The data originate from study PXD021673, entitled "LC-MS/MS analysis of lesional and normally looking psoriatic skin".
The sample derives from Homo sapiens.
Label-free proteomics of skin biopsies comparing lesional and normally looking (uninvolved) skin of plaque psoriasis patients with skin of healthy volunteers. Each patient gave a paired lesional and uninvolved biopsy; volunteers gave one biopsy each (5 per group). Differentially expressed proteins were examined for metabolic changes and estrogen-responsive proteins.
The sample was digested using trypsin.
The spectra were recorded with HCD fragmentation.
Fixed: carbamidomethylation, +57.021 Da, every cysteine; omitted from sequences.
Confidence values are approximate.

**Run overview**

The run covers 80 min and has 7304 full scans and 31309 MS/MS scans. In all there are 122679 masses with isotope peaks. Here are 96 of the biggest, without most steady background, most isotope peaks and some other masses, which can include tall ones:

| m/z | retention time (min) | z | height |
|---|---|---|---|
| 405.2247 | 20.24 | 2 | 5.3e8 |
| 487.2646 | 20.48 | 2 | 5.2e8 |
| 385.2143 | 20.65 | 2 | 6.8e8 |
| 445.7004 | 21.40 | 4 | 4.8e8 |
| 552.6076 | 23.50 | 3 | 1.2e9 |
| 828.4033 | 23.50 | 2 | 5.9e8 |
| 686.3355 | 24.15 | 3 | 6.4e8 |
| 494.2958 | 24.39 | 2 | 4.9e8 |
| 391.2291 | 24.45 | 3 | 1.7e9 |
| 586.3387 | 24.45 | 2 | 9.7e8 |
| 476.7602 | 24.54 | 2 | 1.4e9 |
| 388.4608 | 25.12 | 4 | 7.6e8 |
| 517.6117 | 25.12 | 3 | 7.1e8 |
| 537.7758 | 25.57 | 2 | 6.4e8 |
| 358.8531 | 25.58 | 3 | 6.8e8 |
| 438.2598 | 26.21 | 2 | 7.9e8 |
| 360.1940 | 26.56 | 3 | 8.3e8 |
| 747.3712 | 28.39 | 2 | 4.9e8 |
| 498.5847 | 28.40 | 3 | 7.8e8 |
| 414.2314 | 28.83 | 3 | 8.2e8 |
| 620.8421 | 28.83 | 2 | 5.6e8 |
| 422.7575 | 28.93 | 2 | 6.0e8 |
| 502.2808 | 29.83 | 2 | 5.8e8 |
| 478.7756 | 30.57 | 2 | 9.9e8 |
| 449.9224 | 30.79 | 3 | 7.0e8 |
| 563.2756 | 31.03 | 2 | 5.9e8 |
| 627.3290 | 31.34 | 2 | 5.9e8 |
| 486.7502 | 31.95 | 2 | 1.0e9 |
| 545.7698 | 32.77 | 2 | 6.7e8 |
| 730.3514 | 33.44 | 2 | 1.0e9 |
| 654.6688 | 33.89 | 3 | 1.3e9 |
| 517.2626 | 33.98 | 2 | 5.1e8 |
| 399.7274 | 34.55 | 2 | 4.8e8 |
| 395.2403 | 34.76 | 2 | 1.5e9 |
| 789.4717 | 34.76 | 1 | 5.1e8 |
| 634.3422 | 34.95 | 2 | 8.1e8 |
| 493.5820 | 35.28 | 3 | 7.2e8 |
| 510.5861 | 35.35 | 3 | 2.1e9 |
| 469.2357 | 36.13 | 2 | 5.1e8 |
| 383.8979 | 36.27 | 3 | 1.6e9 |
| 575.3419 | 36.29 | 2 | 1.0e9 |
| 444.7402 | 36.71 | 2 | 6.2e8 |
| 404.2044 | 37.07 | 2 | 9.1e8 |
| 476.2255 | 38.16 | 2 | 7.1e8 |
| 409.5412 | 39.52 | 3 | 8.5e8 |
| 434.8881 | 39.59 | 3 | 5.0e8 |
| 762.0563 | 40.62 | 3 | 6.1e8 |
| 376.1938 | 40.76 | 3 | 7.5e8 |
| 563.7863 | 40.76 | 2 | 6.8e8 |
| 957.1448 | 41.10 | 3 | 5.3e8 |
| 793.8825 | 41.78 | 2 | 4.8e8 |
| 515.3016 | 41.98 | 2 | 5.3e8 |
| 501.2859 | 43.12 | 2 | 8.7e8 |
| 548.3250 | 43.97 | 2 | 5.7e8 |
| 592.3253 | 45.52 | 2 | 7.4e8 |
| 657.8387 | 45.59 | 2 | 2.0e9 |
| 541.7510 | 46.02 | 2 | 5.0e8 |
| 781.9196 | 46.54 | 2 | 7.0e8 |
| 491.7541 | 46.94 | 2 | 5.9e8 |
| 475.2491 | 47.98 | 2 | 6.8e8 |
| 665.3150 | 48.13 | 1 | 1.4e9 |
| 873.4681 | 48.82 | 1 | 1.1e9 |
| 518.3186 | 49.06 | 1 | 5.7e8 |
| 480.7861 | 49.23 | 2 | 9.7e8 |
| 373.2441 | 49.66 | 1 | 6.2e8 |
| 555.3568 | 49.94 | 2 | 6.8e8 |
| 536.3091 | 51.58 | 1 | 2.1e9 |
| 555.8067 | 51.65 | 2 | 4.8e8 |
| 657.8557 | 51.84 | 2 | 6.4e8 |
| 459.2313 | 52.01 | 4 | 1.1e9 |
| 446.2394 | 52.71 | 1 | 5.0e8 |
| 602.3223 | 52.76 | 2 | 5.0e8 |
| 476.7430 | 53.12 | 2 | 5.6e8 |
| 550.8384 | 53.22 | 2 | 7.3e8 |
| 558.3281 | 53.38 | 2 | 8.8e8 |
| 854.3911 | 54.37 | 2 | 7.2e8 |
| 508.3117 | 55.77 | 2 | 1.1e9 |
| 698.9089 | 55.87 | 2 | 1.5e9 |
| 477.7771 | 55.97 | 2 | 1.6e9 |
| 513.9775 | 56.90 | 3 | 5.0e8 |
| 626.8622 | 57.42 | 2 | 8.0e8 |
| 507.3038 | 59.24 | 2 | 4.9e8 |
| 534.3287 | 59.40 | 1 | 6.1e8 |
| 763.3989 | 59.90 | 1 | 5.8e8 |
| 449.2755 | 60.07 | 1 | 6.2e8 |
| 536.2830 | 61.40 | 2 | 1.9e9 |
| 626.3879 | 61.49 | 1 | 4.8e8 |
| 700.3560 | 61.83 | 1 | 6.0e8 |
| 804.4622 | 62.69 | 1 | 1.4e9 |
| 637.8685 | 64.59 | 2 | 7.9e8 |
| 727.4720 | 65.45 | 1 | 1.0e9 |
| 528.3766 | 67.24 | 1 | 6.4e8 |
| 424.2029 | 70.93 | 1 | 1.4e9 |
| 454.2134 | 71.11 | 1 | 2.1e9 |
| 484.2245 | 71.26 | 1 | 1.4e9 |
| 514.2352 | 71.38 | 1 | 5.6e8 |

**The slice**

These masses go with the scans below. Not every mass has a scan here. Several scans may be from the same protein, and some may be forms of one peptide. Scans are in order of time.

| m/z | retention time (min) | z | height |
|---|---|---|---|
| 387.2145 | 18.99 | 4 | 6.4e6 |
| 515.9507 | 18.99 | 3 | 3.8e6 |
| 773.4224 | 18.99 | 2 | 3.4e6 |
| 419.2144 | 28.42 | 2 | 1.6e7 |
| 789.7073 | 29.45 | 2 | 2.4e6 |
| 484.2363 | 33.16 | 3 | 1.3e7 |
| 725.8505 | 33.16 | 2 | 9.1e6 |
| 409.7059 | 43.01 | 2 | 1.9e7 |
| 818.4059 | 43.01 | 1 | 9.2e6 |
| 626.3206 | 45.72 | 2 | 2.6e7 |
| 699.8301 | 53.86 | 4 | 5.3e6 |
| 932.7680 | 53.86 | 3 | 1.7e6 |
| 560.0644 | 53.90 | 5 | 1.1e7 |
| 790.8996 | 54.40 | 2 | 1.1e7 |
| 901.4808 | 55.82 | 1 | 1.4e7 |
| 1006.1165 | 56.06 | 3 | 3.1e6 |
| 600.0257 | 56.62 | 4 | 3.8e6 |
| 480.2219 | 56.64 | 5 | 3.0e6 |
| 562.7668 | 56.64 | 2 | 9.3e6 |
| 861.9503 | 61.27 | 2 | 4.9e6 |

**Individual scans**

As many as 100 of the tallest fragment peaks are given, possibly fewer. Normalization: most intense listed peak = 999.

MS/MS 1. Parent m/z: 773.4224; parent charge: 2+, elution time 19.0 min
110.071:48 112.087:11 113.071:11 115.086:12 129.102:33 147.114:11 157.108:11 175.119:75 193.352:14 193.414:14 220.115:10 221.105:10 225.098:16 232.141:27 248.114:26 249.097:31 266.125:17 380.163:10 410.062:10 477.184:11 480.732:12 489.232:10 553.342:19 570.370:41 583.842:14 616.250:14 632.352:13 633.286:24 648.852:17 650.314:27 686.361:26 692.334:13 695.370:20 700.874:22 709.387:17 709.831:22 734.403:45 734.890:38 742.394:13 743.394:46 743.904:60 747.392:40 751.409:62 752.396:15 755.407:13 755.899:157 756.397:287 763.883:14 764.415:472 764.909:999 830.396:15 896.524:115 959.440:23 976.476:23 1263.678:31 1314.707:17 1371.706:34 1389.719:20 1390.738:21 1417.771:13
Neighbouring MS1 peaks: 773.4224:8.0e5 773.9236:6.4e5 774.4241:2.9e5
Proposed sequence: QHNNRPTQPLKGR
Chance of being right: 99%
From: Carbonic anhydrase 1 (CA1, P00915)
Peaks accounted for:
764.909,parent-NH3²⁺
764.415,parent-H2O²⁺
896.524,y8
175.119,y1
110.071,immonium H
570.370,y5
1371.706,b12
1263.678,y11-NH3
249.097,b2-NH3
650.314,b5
232.141,y2
686.361,b12²⁺
248.114,b2-H2O
633.286,b5-NH3
976.476,b8
959.440,b8-NH3
700.874,y12-NH3²⁺
553.342,y5-NH3
1314.707,b11
266.125,b2
648.852,b11-H2O²⁺
709.387,y12²⁺
830.396,b7-H2O
583.842,y10²⁺
1417.771,y12
632.352,y11-NH3²⁺
477.184,b4-NH3
112.087,immonium R-NH3
157.108,y1-H2O
380.163,b3

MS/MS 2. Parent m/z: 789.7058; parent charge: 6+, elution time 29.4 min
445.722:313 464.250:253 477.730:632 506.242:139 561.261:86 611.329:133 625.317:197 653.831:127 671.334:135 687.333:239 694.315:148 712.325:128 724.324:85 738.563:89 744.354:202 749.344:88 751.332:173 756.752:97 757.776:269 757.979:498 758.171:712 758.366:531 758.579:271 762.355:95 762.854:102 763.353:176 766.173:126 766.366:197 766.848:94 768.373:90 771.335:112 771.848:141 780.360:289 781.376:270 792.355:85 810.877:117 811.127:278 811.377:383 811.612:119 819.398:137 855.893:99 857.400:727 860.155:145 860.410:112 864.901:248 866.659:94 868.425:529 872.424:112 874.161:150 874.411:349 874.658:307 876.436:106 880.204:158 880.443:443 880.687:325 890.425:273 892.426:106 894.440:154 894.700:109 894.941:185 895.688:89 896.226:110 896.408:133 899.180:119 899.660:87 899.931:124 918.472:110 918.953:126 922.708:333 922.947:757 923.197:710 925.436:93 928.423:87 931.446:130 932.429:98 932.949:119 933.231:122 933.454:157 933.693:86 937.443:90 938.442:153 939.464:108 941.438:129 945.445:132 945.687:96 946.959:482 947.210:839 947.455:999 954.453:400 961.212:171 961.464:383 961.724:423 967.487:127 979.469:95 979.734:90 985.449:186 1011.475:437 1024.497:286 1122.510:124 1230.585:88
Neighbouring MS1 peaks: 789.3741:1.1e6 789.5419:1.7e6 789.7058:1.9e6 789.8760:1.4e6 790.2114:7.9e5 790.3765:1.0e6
Proposed sequence: no confident match

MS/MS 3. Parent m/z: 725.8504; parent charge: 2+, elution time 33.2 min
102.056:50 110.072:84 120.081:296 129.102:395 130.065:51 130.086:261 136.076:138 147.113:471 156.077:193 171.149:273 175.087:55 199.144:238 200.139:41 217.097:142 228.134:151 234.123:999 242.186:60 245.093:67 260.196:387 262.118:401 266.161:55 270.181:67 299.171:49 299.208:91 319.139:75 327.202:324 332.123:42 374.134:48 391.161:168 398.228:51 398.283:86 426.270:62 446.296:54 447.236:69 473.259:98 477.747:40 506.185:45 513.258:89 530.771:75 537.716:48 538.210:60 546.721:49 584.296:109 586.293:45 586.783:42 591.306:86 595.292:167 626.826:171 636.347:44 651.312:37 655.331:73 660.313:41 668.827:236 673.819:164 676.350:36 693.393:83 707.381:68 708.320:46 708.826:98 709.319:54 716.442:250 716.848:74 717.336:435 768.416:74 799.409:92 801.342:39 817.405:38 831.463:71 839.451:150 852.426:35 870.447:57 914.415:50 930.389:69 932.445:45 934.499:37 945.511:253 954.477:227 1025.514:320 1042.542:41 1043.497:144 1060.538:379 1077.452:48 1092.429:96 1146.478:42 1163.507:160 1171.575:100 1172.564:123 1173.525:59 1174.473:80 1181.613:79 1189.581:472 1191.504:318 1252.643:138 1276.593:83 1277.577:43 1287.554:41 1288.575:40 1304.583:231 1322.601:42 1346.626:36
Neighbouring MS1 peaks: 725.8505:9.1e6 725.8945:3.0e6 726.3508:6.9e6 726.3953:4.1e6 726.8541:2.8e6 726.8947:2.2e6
Proposed sequence: NFEDNDNRSVLK
Chance of being right: 99%
From: Carbonic anhydrase 1 (CA1, P00915)
Peaks accounted for:
234.123,a2
1189.581,y10
147.113,y1
717.336,parent-NH3²⁺
262.118,b2
129.102,y1-H2O
260.196,y2
1060.538,y9
1191.504,b10
120.081,immonium F
130.086,y1-NH3
945.511,y8
716.442,y6
668.827,y11²⁺
1304.583,b11
391.161,b3
595.292,y10²⁺
1163.507,a10
1172.564,y10-NH3
1171.575,y10-H2O
473.259,y8²⁺
1092.429,b9
1276.593,a11
1174.473,b10-NH3
530.771,y9²⁺
716.848,parent-H2O²⁺
831.463,y7
245.093,b2-NH3
242.186,y2-H2O
538.210,b9-NH3²⁺
446.296,y4
102.056,immonium E
546.721,b9²⁺
537.716,b9-H2O²⁺
374.134,b3-NH3
586.293,y10-H2O²⁺
506.185,b4
586.783,y10-NH3²⁺
660.313,y11-NH3²⁺
1287.554,b11-NH3

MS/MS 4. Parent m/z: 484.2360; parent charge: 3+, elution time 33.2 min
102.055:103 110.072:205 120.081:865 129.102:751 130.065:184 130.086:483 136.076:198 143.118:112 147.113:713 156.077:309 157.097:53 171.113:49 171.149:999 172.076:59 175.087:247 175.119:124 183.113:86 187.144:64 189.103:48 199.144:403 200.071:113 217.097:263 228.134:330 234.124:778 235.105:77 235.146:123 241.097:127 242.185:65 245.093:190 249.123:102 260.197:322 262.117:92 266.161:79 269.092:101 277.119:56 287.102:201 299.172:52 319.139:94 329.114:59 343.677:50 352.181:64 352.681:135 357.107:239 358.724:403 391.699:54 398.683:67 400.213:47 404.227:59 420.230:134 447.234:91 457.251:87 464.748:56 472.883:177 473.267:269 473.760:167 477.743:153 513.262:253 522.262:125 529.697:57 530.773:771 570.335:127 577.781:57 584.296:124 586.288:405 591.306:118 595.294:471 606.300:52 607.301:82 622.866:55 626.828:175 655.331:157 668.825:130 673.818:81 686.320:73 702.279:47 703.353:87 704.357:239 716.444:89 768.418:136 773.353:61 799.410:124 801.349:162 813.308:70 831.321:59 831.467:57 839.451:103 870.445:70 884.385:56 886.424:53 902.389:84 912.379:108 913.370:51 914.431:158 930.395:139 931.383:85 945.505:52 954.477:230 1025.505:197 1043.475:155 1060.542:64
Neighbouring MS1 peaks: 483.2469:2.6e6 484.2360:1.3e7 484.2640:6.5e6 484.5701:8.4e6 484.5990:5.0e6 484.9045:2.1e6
Same neutral mass as scan 3, in a different charge state and at about the same time. Shared peaks include that scan's y6, y7, y8, y8²⁺, y9, y9²⁺, y10²⁺ and y11²⁺.
Proposed sequence: NFEDNDNRSVLK
Chance of being right: 99%
From: Carbonic anhydrase 1 (CA1, P00915)
Peaks accounted for:
120.081,immonium F
234.124,a2
530.773,y9²⁺
129.102,y1-H2O
147.113,y1
130.086,y1-NH3
595.294,y10²⁺
586.288,y10-H2O²⁺
358.724,y6²⁺
260.197,y2
473.267,y8²⁺
245.093,b2-NH3
668.825,y11²⁺
522.262,y9-NH3²⁺
102.055,immonium E
262.117,b2
716.444,y6
457.251,NRSV internal
242.185,y2-H2O
1060.542,y9
831.467,y7
464.748,y8-NH3²⁺
945.505,y8

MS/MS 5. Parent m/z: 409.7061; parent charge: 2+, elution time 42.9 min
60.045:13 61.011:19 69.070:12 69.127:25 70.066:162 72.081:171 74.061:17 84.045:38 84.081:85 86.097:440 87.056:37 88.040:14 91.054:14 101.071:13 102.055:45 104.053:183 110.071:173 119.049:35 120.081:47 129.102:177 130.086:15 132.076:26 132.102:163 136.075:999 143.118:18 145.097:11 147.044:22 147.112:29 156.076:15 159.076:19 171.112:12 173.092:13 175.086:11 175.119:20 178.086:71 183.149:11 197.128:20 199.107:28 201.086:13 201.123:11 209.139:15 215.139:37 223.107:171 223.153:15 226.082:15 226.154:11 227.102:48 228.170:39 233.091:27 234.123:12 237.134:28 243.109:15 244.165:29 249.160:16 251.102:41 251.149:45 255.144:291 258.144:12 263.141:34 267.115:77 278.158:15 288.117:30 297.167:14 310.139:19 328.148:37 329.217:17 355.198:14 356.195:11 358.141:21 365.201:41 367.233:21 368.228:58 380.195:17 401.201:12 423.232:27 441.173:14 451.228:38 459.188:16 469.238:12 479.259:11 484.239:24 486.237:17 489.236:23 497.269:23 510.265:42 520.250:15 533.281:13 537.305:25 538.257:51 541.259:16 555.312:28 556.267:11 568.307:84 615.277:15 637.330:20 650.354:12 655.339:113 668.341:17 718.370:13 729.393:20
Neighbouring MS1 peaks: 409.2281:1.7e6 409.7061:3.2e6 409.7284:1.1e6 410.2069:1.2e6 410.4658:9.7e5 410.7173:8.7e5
Proposed sequence: YSAELHV
Chance of being right: 98%
From: Carbonic anhydrase 1 (CA1, P00915)
Peaks accounted for:
136.075,immonium Y
86.097,immonium L/I
255.144,y2
110.071,immonium H
223.107,a2
72.081,immonium V
655.339,y6
568.307,y5
368.228,y3
251.149,LH internal
102.055,immonium E
251.102,b2
451.228,AELH internal
84.045,immonium E-H2O
288.117,SAE internal
237.134,y2-H2O
233.091,b2-H2O
497.269,y4
637.330,y6-H2O
159.076,SA internal
380.195,ELH internal
223.153,LH-CO internal
173.092,AE-CO internal
201.086,AE internal
60.045,immonium S
401.201,SAEL internal
479.259,y4-H2O

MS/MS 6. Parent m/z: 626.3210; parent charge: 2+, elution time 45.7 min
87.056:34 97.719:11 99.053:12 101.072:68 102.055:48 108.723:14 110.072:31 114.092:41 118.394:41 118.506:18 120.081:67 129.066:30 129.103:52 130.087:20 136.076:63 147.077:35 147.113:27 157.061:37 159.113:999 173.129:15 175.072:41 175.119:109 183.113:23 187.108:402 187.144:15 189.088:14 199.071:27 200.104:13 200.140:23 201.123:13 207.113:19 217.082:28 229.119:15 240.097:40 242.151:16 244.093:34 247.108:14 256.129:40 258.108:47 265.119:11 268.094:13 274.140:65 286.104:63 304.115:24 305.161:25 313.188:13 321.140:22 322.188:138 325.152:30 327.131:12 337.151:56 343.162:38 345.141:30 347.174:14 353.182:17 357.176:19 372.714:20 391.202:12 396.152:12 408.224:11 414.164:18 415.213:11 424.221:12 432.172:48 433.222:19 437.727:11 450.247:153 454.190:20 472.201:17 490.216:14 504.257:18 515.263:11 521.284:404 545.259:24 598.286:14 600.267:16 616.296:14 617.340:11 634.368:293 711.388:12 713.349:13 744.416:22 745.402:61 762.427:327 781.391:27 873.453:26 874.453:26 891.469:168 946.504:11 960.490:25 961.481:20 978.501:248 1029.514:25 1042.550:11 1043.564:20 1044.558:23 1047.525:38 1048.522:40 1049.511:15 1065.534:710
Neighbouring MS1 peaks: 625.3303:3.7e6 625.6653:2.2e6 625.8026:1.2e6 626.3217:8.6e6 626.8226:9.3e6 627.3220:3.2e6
Proposed sequence: SVSSEQLAQFR
Chance of being right: 99%
From: Carbonic anhydrase 1 (CA1, P00915)
Peaks accounted for:
159.113,a2
1065.534,y9
521.284,y4
187.108,b2
762.427,y6
634.368,y5
978.501,y8
891.469,y7
450.247,y3
322.188,y2
175.119,y1
101.072,immonium Q
120.081,immonium F
274.140,b3
286.104,SSE-H2O internal
745.402,y6-NH3
102.055,immonium E
432.172,SSEQ internal
258.108,EQ internal
175.072,SS internal
256.129,b3-H2O
240.097,EQ-H2O internal
1048.522,y9-H2O iso1
343.162,b4-H2O
1047.525,y9-H2O
157.061,SS-H2O internal
147.077,SS-CO internal
345.141,SEQ internal
217.082,SE internal
199.071,SE-H2O internal
874.453,y7-H2O iso1
873.453,y7-H2O
960.490,y8-H2O
305.161,y2-NH3
304.115,SSE internal
961.481,y8-NH3
433.222,y3-NH3
504.257,y4-NH3
472.201,b5-H2O
242.151,QL internal
600.267,b6-H2O
189.088,SE-CO internal
490.216,b5
347.174,AQF internal
200.104,AQ internal
713.349,b7-H2O
313.188,QLA internal
327.131,SEQ-H2O internal
617.340,y5-NH3
437.727,y7-NH3²⁺

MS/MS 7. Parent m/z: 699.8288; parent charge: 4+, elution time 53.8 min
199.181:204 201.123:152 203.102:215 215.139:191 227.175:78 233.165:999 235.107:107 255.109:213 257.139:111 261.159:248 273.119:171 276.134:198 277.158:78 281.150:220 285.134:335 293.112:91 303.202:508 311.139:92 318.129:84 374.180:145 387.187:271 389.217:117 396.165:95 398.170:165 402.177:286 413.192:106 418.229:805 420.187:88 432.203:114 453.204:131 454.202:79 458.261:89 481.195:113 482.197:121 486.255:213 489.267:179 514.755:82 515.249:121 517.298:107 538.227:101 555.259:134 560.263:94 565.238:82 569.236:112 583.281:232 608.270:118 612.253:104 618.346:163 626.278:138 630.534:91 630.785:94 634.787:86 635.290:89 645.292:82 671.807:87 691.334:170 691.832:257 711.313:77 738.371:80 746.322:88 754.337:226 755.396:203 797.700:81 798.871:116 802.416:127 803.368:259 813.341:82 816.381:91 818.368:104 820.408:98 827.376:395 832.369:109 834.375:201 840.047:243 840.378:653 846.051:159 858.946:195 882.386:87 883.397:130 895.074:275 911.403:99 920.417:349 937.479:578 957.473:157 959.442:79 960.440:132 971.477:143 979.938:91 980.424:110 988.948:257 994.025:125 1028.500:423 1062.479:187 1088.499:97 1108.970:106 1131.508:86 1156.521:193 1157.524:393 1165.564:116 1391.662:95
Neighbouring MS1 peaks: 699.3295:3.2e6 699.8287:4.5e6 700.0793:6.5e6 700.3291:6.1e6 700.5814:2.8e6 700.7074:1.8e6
Proposed sequence: LFQFHFHWGSTNEHGSEHTVDGVK
Chance of being right: 99%
From: Carbonic anhydrase 1 (CA1, P00915)
Peaks accounted for:
233.165,a2
418.229,y4
303.202,y3
1028.500,y10
827.376,y16²⁺
920.417,y17²⁺
285.134,FH internal
895.074,y23³⁺
803.368,y21³⁺
988.948,y18²⁺
261.159,b2
583.281,y11²⁺
754.337,y20³⁺
755.396,y7
276.134,FQ internal
1062.479,y19²⁺
618.346,y6
846.051,y22³⁺
957.473,b7
201.123,TV internal
971.477,y9
482.197,TNEH internal
608.270,HFHW internal
389.217,b3
1165.564,y11
798.871,y15²⁺
432.203,y12³⁺
257.139,FH-CO internal
980.424,y18-NH3²⁺
517.298,y5
413.192,QFH internal
818.368,y16-H2O²⁺
911.403,y17-H2O²⁺
820.408,b6
560.263,FQFH internal
979.938,y18-H2O²⁺
816.381,b13²⁺
1131.508,b19-H2O²⁺
634.787,y22⁴⁺
514.755,y10²⁺
738.371,y7-NH3

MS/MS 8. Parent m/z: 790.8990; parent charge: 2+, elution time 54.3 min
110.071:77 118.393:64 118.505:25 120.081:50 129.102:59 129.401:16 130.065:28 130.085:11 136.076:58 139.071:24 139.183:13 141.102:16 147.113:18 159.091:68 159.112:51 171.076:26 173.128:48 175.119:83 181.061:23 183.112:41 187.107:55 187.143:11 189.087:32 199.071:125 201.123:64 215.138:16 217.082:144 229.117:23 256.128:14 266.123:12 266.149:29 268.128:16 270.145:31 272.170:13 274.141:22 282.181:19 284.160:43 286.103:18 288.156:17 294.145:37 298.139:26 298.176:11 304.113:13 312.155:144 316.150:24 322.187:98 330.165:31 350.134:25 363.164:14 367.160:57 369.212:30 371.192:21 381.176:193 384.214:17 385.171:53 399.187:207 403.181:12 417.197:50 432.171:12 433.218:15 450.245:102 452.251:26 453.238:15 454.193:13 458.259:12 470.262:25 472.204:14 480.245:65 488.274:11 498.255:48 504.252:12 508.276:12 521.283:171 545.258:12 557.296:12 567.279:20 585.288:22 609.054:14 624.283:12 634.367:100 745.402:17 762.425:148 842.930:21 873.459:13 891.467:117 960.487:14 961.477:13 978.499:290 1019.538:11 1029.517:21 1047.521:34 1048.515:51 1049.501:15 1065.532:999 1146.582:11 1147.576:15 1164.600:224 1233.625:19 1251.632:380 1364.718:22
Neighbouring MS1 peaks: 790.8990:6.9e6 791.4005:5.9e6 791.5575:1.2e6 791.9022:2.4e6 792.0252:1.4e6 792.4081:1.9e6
Relative to scan 6, the neutral mass is about 329.16 Da heavier. The peaks in common include scan 6's y2, y3, y4, y5, y6, y7, y8 and y9.
Proposed sequence: ESISVSSEQLAQFR
Chance of being right: 99%
From: Carbonic anhydrase 1 (CA1, P00915)
Peaks accounted for:
1065.532,y9
1251.632,y11
978.499,y8
1164.600,y10
399.187,b4-H2O
521.283,y4
762.425,y6
217.082,b2
312.155,b3-H2O
199.071,b2-H2O
891.467,y7
450.245,y3
634.367,y5
322.187,y2
175.119,y1
201.123,SI internal
187.107,SV internal
1048.515,y9-NH3
159.112,SV-CO internal
417.197,b4
120.081,immonium F
498.255,b5-H2O
173.128,SI-CO internal
183.112,SI-H2O internal
1047.521,y9-H2O
189.087,a2
330.165,b3
270.145,SIS-H2O internal
1364.718,y12
274.141,SVS internal
585.288,b6-H2O
371.192,EQL internal
1233.625,y11-H2O
286.103,SSE-H2O internal
745.402,y6-NH3
288.156,SIS internal
433.218,y3-NH3
1147.576,y10-NH3
256.128,SVS-H2O internal
960.487,y8-H2O
961.477,y8-NH3
304.113,SSE internal
873.459,y7-H2O
403.181,VSSE internal
504.252,y4-NH3
432.171,SSEQ internal
1146.582,y10-H2O

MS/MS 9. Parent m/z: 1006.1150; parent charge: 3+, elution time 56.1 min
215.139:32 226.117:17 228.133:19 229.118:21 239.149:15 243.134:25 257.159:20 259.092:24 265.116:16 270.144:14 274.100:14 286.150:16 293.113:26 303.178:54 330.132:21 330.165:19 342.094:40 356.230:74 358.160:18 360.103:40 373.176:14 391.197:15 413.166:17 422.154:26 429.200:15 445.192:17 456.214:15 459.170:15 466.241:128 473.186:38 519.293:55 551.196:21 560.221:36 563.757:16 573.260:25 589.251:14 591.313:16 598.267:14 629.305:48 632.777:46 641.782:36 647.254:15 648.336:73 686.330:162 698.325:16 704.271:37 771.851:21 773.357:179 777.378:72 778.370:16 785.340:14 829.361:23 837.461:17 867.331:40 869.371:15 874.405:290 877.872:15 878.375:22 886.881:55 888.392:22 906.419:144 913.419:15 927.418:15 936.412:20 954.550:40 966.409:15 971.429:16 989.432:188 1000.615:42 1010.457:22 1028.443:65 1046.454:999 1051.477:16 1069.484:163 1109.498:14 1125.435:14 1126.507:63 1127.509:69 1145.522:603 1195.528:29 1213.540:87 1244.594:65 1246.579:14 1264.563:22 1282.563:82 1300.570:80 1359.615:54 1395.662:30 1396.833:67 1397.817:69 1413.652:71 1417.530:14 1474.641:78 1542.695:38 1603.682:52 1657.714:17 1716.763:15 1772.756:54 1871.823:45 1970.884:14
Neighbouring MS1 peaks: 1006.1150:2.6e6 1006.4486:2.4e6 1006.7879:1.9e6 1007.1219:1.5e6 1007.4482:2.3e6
Proposed sequence: KQVYEEEYGSSLEDDVVGDTSGYYQR
Chance of being right: 99%
From: Annexin A5 (ANXA5, P08758)
Peaks accounted for:
1046.454,y9
1145.522,y10
874.405,y7
989.432,y8
773.357,y6
1069.484,b8
686.330,y5
906.419,b7
466.241,y3
1213.540,b10
1282.563,b11-H2O
1300.570,b11
1474.641,y13
356.230,b3
648.336,b5
777.378,b6
1413.652,b12
1127.509,y10-H2O
1244.594,y11
1028.443,y9-H2O
1126.507,b9
886.881,b15²⁺
519.293,b4
1772.756,b15
1359.615,y12
303.178,y2
1603.682,y14
629.305,y4
1871.823,b16
360.103,EDD internal
342.094,EDD-H2O internal
473.186,LEDD internal
1542.695,b13
641.782,b11-H2O²⁺
215.139,LE-CO internal
1195.528,b10-H2O
422.154,YEE internal
293.113,YE internal
243.134,LE internal
573.260,y10²⁺
259.092,EE internal
829.361,b14²⁺
878.375,b15-H2O²⁺ iso1
551.196,YEEE internal
771.851,b13²⁺
330.132,DDV internal
936.412,b16²⁺
257.159,b2
330.165,SLE internal
228.133,QV internal
358.160,LED internal
445.192,SLED internal
1657.714,b14
286.150,y2-NH3
698.325,b12-H2O²⁺
1051.477,b8-H2O
265.116,YE-CO internal
971.429,y8-H2O
563.757,b9²⁺
877.872,b15-H2O²⁺
391.197,QVY internal
239.149,b2-H2O
459.170,EDDV internal
1716.763,y15
429.200,DDVV internal
598.267,b10-H2O²⁺
1970.884,b17

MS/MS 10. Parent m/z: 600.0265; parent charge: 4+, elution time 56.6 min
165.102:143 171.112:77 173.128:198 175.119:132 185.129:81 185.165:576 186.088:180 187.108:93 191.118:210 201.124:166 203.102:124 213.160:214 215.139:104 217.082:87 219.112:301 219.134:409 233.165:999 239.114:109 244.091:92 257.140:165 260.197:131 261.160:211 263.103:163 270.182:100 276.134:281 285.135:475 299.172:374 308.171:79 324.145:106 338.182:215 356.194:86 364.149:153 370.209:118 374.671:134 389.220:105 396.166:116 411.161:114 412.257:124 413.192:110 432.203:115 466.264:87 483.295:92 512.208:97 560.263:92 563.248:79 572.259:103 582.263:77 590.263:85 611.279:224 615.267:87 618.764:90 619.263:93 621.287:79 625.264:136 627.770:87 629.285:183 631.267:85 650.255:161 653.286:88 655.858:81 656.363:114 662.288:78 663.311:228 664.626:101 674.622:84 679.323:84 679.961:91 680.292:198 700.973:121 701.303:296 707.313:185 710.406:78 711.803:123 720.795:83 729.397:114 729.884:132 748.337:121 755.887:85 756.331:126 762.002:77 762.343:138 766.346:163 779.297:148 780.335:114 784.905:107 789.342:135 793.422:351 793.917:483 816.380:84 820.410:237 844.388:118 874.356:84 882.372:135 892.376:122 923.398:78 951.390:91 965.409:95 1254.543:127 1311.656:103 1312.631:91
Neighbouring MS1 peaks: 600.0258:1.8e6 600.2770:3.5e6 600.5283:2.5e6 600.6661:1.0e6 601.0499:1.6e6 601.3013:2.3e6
Against scan 7, the neutral mass is about 399.21 Da lighter. Recurring here: that scan's b2, b3, b6 and b13²⁺. Moved by the same mass: scan 7's y6 to 219.134 (y2 here), y7 to 356.194 (y3 here), y9 to 572.259 (y5 here), y10 to 629.285 (y6 here), y11 to 766.346 (y7 here).
Proposed sequence: LFQFHFHWGSTNEHGSEHTV
Chance of being right: 99%
From: Carbonic anhydrase 1 (CA1, P00915)
Peaks accounted for:
233.165,a2
219.134,y2
820.410,b6
611.279,y6-H2O
338.182,y3-H2O
261.160,b2
629.285,y6
201.124,y2-H2O
766.346,y7
762.343,y19³⁺ iso1
789.342,y14²⁺
374.671,y7-H2O²⁺
1254.543,y12
711.803,y13-H2O²⁺
748.337,y7-H2O
432.203,FHF internal
780.335,y14-H2O²⁺
411.161,EHGS internal
413.192,QFH internal
389.220,b3
572.259,y5
619.263,y12-NH3²⁺
560.263,FQFH internal
618.764,y12-H2O²⁺
627.770,y12²⁺
356.194,y3
590.263,b14³⁺
816.380,b13²⁺
762.002,y19³⁺

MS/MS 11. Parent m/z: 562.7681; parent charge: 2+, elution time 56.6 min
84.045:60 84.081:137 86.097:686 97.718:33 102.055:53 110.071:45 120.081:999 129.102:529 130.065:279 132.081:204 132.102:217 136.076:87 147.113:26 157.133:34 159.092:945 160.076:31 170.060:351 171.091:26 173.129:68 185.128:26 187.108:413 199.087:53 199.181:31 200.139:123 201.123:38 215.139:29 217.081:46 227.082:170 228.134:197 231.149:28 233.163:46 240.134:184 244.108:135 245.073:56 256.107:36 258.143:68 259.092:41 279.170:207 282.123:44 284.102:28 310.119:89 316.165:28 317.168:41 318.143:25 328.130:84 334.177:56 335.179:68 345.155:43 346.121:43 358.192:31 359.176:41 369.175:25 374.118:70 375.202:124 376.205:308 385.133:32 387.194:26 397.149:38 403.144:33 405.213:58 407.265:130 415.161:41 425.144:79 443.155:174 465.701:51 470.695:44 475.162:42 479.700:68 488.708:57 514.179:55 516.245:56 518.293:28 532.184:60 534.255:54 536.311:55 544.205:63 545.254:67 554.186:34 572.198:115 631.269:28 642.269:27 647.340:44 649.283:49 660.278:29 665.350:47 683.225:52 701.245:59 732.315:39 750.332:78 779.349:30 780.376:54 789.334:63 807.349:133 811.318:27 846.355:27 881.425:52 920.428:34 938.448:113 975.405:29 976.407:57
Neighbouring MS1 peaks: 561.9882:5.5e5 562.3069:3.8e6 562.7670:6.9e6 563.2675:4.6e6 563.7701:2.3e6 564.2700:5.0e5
Proposed sequence: WGTDEEKFI
Chance of being right: 99%
From: Annexin A5 (ANXA5, P08758)
Peaks accounted for:
120.081,immonium F
159.092,immonium W
86.097,immonium L/I
132.102,y1
279.170,y2
84.081,immonium K-NH3
244.108,b2
407.265,y3
938.448,y8
374.118,DEE internal
84.045,immonium E-H2O
405.213,EKF internal
488.708,b8-NH3²⁺
976.407,b8-NH3
536.311,y4
780.376,y6
534.255,EEKF internal
102.055,immonium E
881.425,y7
665.350,y5
647.340,y5-H2O
346.121,TDE internal
345.155,b3
920.428,y8-H2O
403.144,GTDE internal
518.293,y4-H2O
846.355,b7

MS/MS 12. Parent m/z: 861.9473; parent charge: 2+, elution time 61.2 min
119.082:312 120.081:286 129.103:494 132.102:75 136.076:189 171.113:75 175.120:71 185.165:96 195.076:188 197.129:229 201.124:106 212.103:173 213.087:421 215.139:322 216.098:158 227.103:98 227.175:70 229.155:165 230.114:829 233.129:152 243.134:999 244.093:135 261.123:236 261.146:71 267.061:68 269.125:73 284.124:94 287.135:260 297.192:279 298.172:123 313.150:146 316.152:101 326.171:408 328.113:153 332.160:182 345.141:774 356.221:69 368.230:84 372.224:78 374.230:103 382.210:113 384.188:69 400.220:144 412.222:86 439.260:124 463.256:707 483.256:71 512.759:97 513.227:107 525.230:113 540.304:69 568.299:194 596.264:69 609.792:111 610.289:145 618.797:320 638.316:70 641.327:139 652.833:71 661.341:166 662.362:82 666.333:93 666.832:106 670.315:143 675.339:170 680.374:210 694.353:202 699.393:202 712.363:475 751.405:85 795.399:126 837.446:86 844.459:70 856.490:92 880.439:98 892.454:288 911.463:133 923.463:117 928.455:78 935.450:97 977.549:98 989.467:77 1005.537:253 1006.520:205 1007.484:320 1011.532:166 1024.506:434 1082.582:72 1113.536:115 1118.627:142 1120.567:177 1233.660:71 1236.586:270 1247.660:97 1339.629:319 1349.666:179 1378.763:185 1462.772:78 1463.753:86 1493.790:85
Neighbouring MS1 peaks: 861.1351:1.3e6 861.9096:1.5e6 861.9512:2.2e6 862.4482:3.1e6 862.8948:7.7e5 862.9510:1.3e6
Proposed sequence: TQDPAKAPNTPDILEI
Chance of being right: 99%
From: Argininosuccinate synthase (ASS1, P00966)
Peaks accounted for:
243.134,y2-H2O
230.114,b2
345.141,b3
712.363,b7
1024.506,b10
213.087,b2-NH3
326.171,PDI internal
618.797,b12²⁺
1007.484,b10-NH3
297.192,PAK internal
1236.586,b12
699.393,y6
694.353,b7-H2O
568.299,PDILE internal
1378.763,y13
1349.666,b13
212.103,b2-H2O
675.339,b13²⁺
1011.532,y9
216.098,NT internal
328.113,b3-NH3
313.150,PNT internal
610.289,b12-NH3²⁺
641.327,b6
244.093,QD internal
923.463,b9
525.230,PNTPD internal
609.792,b12-H2O²⁺
513.227,b5
666.832,b13-NH3²⁺
374.230,y3
512.759,b10²⁺
284.124,DPA internal
666.333,b13-H2O²⁺
412.222,DPAK internal
1493.790,y14
368.230,PAKA internal
1462.772,b14
132.102,y1
1082.582,y10
261.146,y2
638.316,PNTPDI internal
227.175,IL internal
356.221,y3-H2O
384.188,APNT internal

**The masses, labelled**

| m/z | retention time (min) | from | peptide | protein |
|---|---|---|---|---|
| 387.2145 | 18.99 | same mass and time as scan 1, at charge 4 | QHNNRPTQPLKGR | CA1 |
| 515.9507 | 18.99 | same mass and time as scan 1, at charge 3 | QHNNRPTQPLKGR | CA1 |
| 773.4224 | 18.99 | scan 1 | QHNNRPTQPLKGR | CA1 |
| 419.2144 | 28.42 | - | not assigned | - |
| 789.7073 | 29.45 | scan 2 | not assigned | - |
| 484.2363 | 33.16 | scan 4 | NFEDNDNRSVLK | CA1 |
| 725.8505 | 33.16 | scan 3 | NFEDNDNRSVLK | CA1 |
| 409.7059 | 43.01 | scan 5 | YSAELHV | CA1 |
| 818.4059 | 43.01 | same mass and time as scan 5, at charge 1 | YSAELHV | CA1 |
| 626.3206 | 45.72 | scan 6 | SVSSEQLAQFR | CA1 |
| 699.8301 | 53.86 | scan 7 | LFQFHFHWGSTNEHGSEHTVDGVK | CA1 |
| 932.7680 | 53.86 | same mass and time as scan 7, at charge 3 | LFQFHFHWGSTNEHGSEHTVDGVK | CA1 |
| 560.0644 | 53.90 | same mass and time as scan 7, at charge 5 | LFQFHFHWGSTNEHGSEHTVDGVK | CA1 |
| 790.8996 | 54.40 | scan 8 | ESISVSSEQLAQFR | CA1 |
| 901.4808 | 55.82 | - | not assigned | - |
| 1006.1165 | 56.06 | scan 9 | KQVYEEEYGSSLEDDVVGDTSGYYQR | ANXA5 |
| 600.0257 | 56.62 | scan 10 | LFQFHFHWGSTNEHGSEHTV | CA1 |
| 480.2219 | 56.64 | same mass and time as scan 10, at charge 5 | LFQFHFHWGSTNEHGSEHTV | CA1 |
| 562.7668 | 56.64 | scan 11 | WGTDEEKFI | ANXA5 |
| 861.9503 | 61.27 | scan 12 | TQDPAKAPNTPDILEI | ASS1 |

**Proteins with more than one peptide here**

- Scans 1, 3, 4, 5, 6, 7, 8 and 10: 7 peptides of Carbonic anhydrase 1 (CA1, P00915). These scans cover residues 70-81, 91-121, 215-228 and 243-255 of its 261 residues.
- Scans 9 and 11: 2 peptides of Annexin A5 (ANXA5, P08758). These scans cover residues 126-151 and 187-195 of its 320 residues.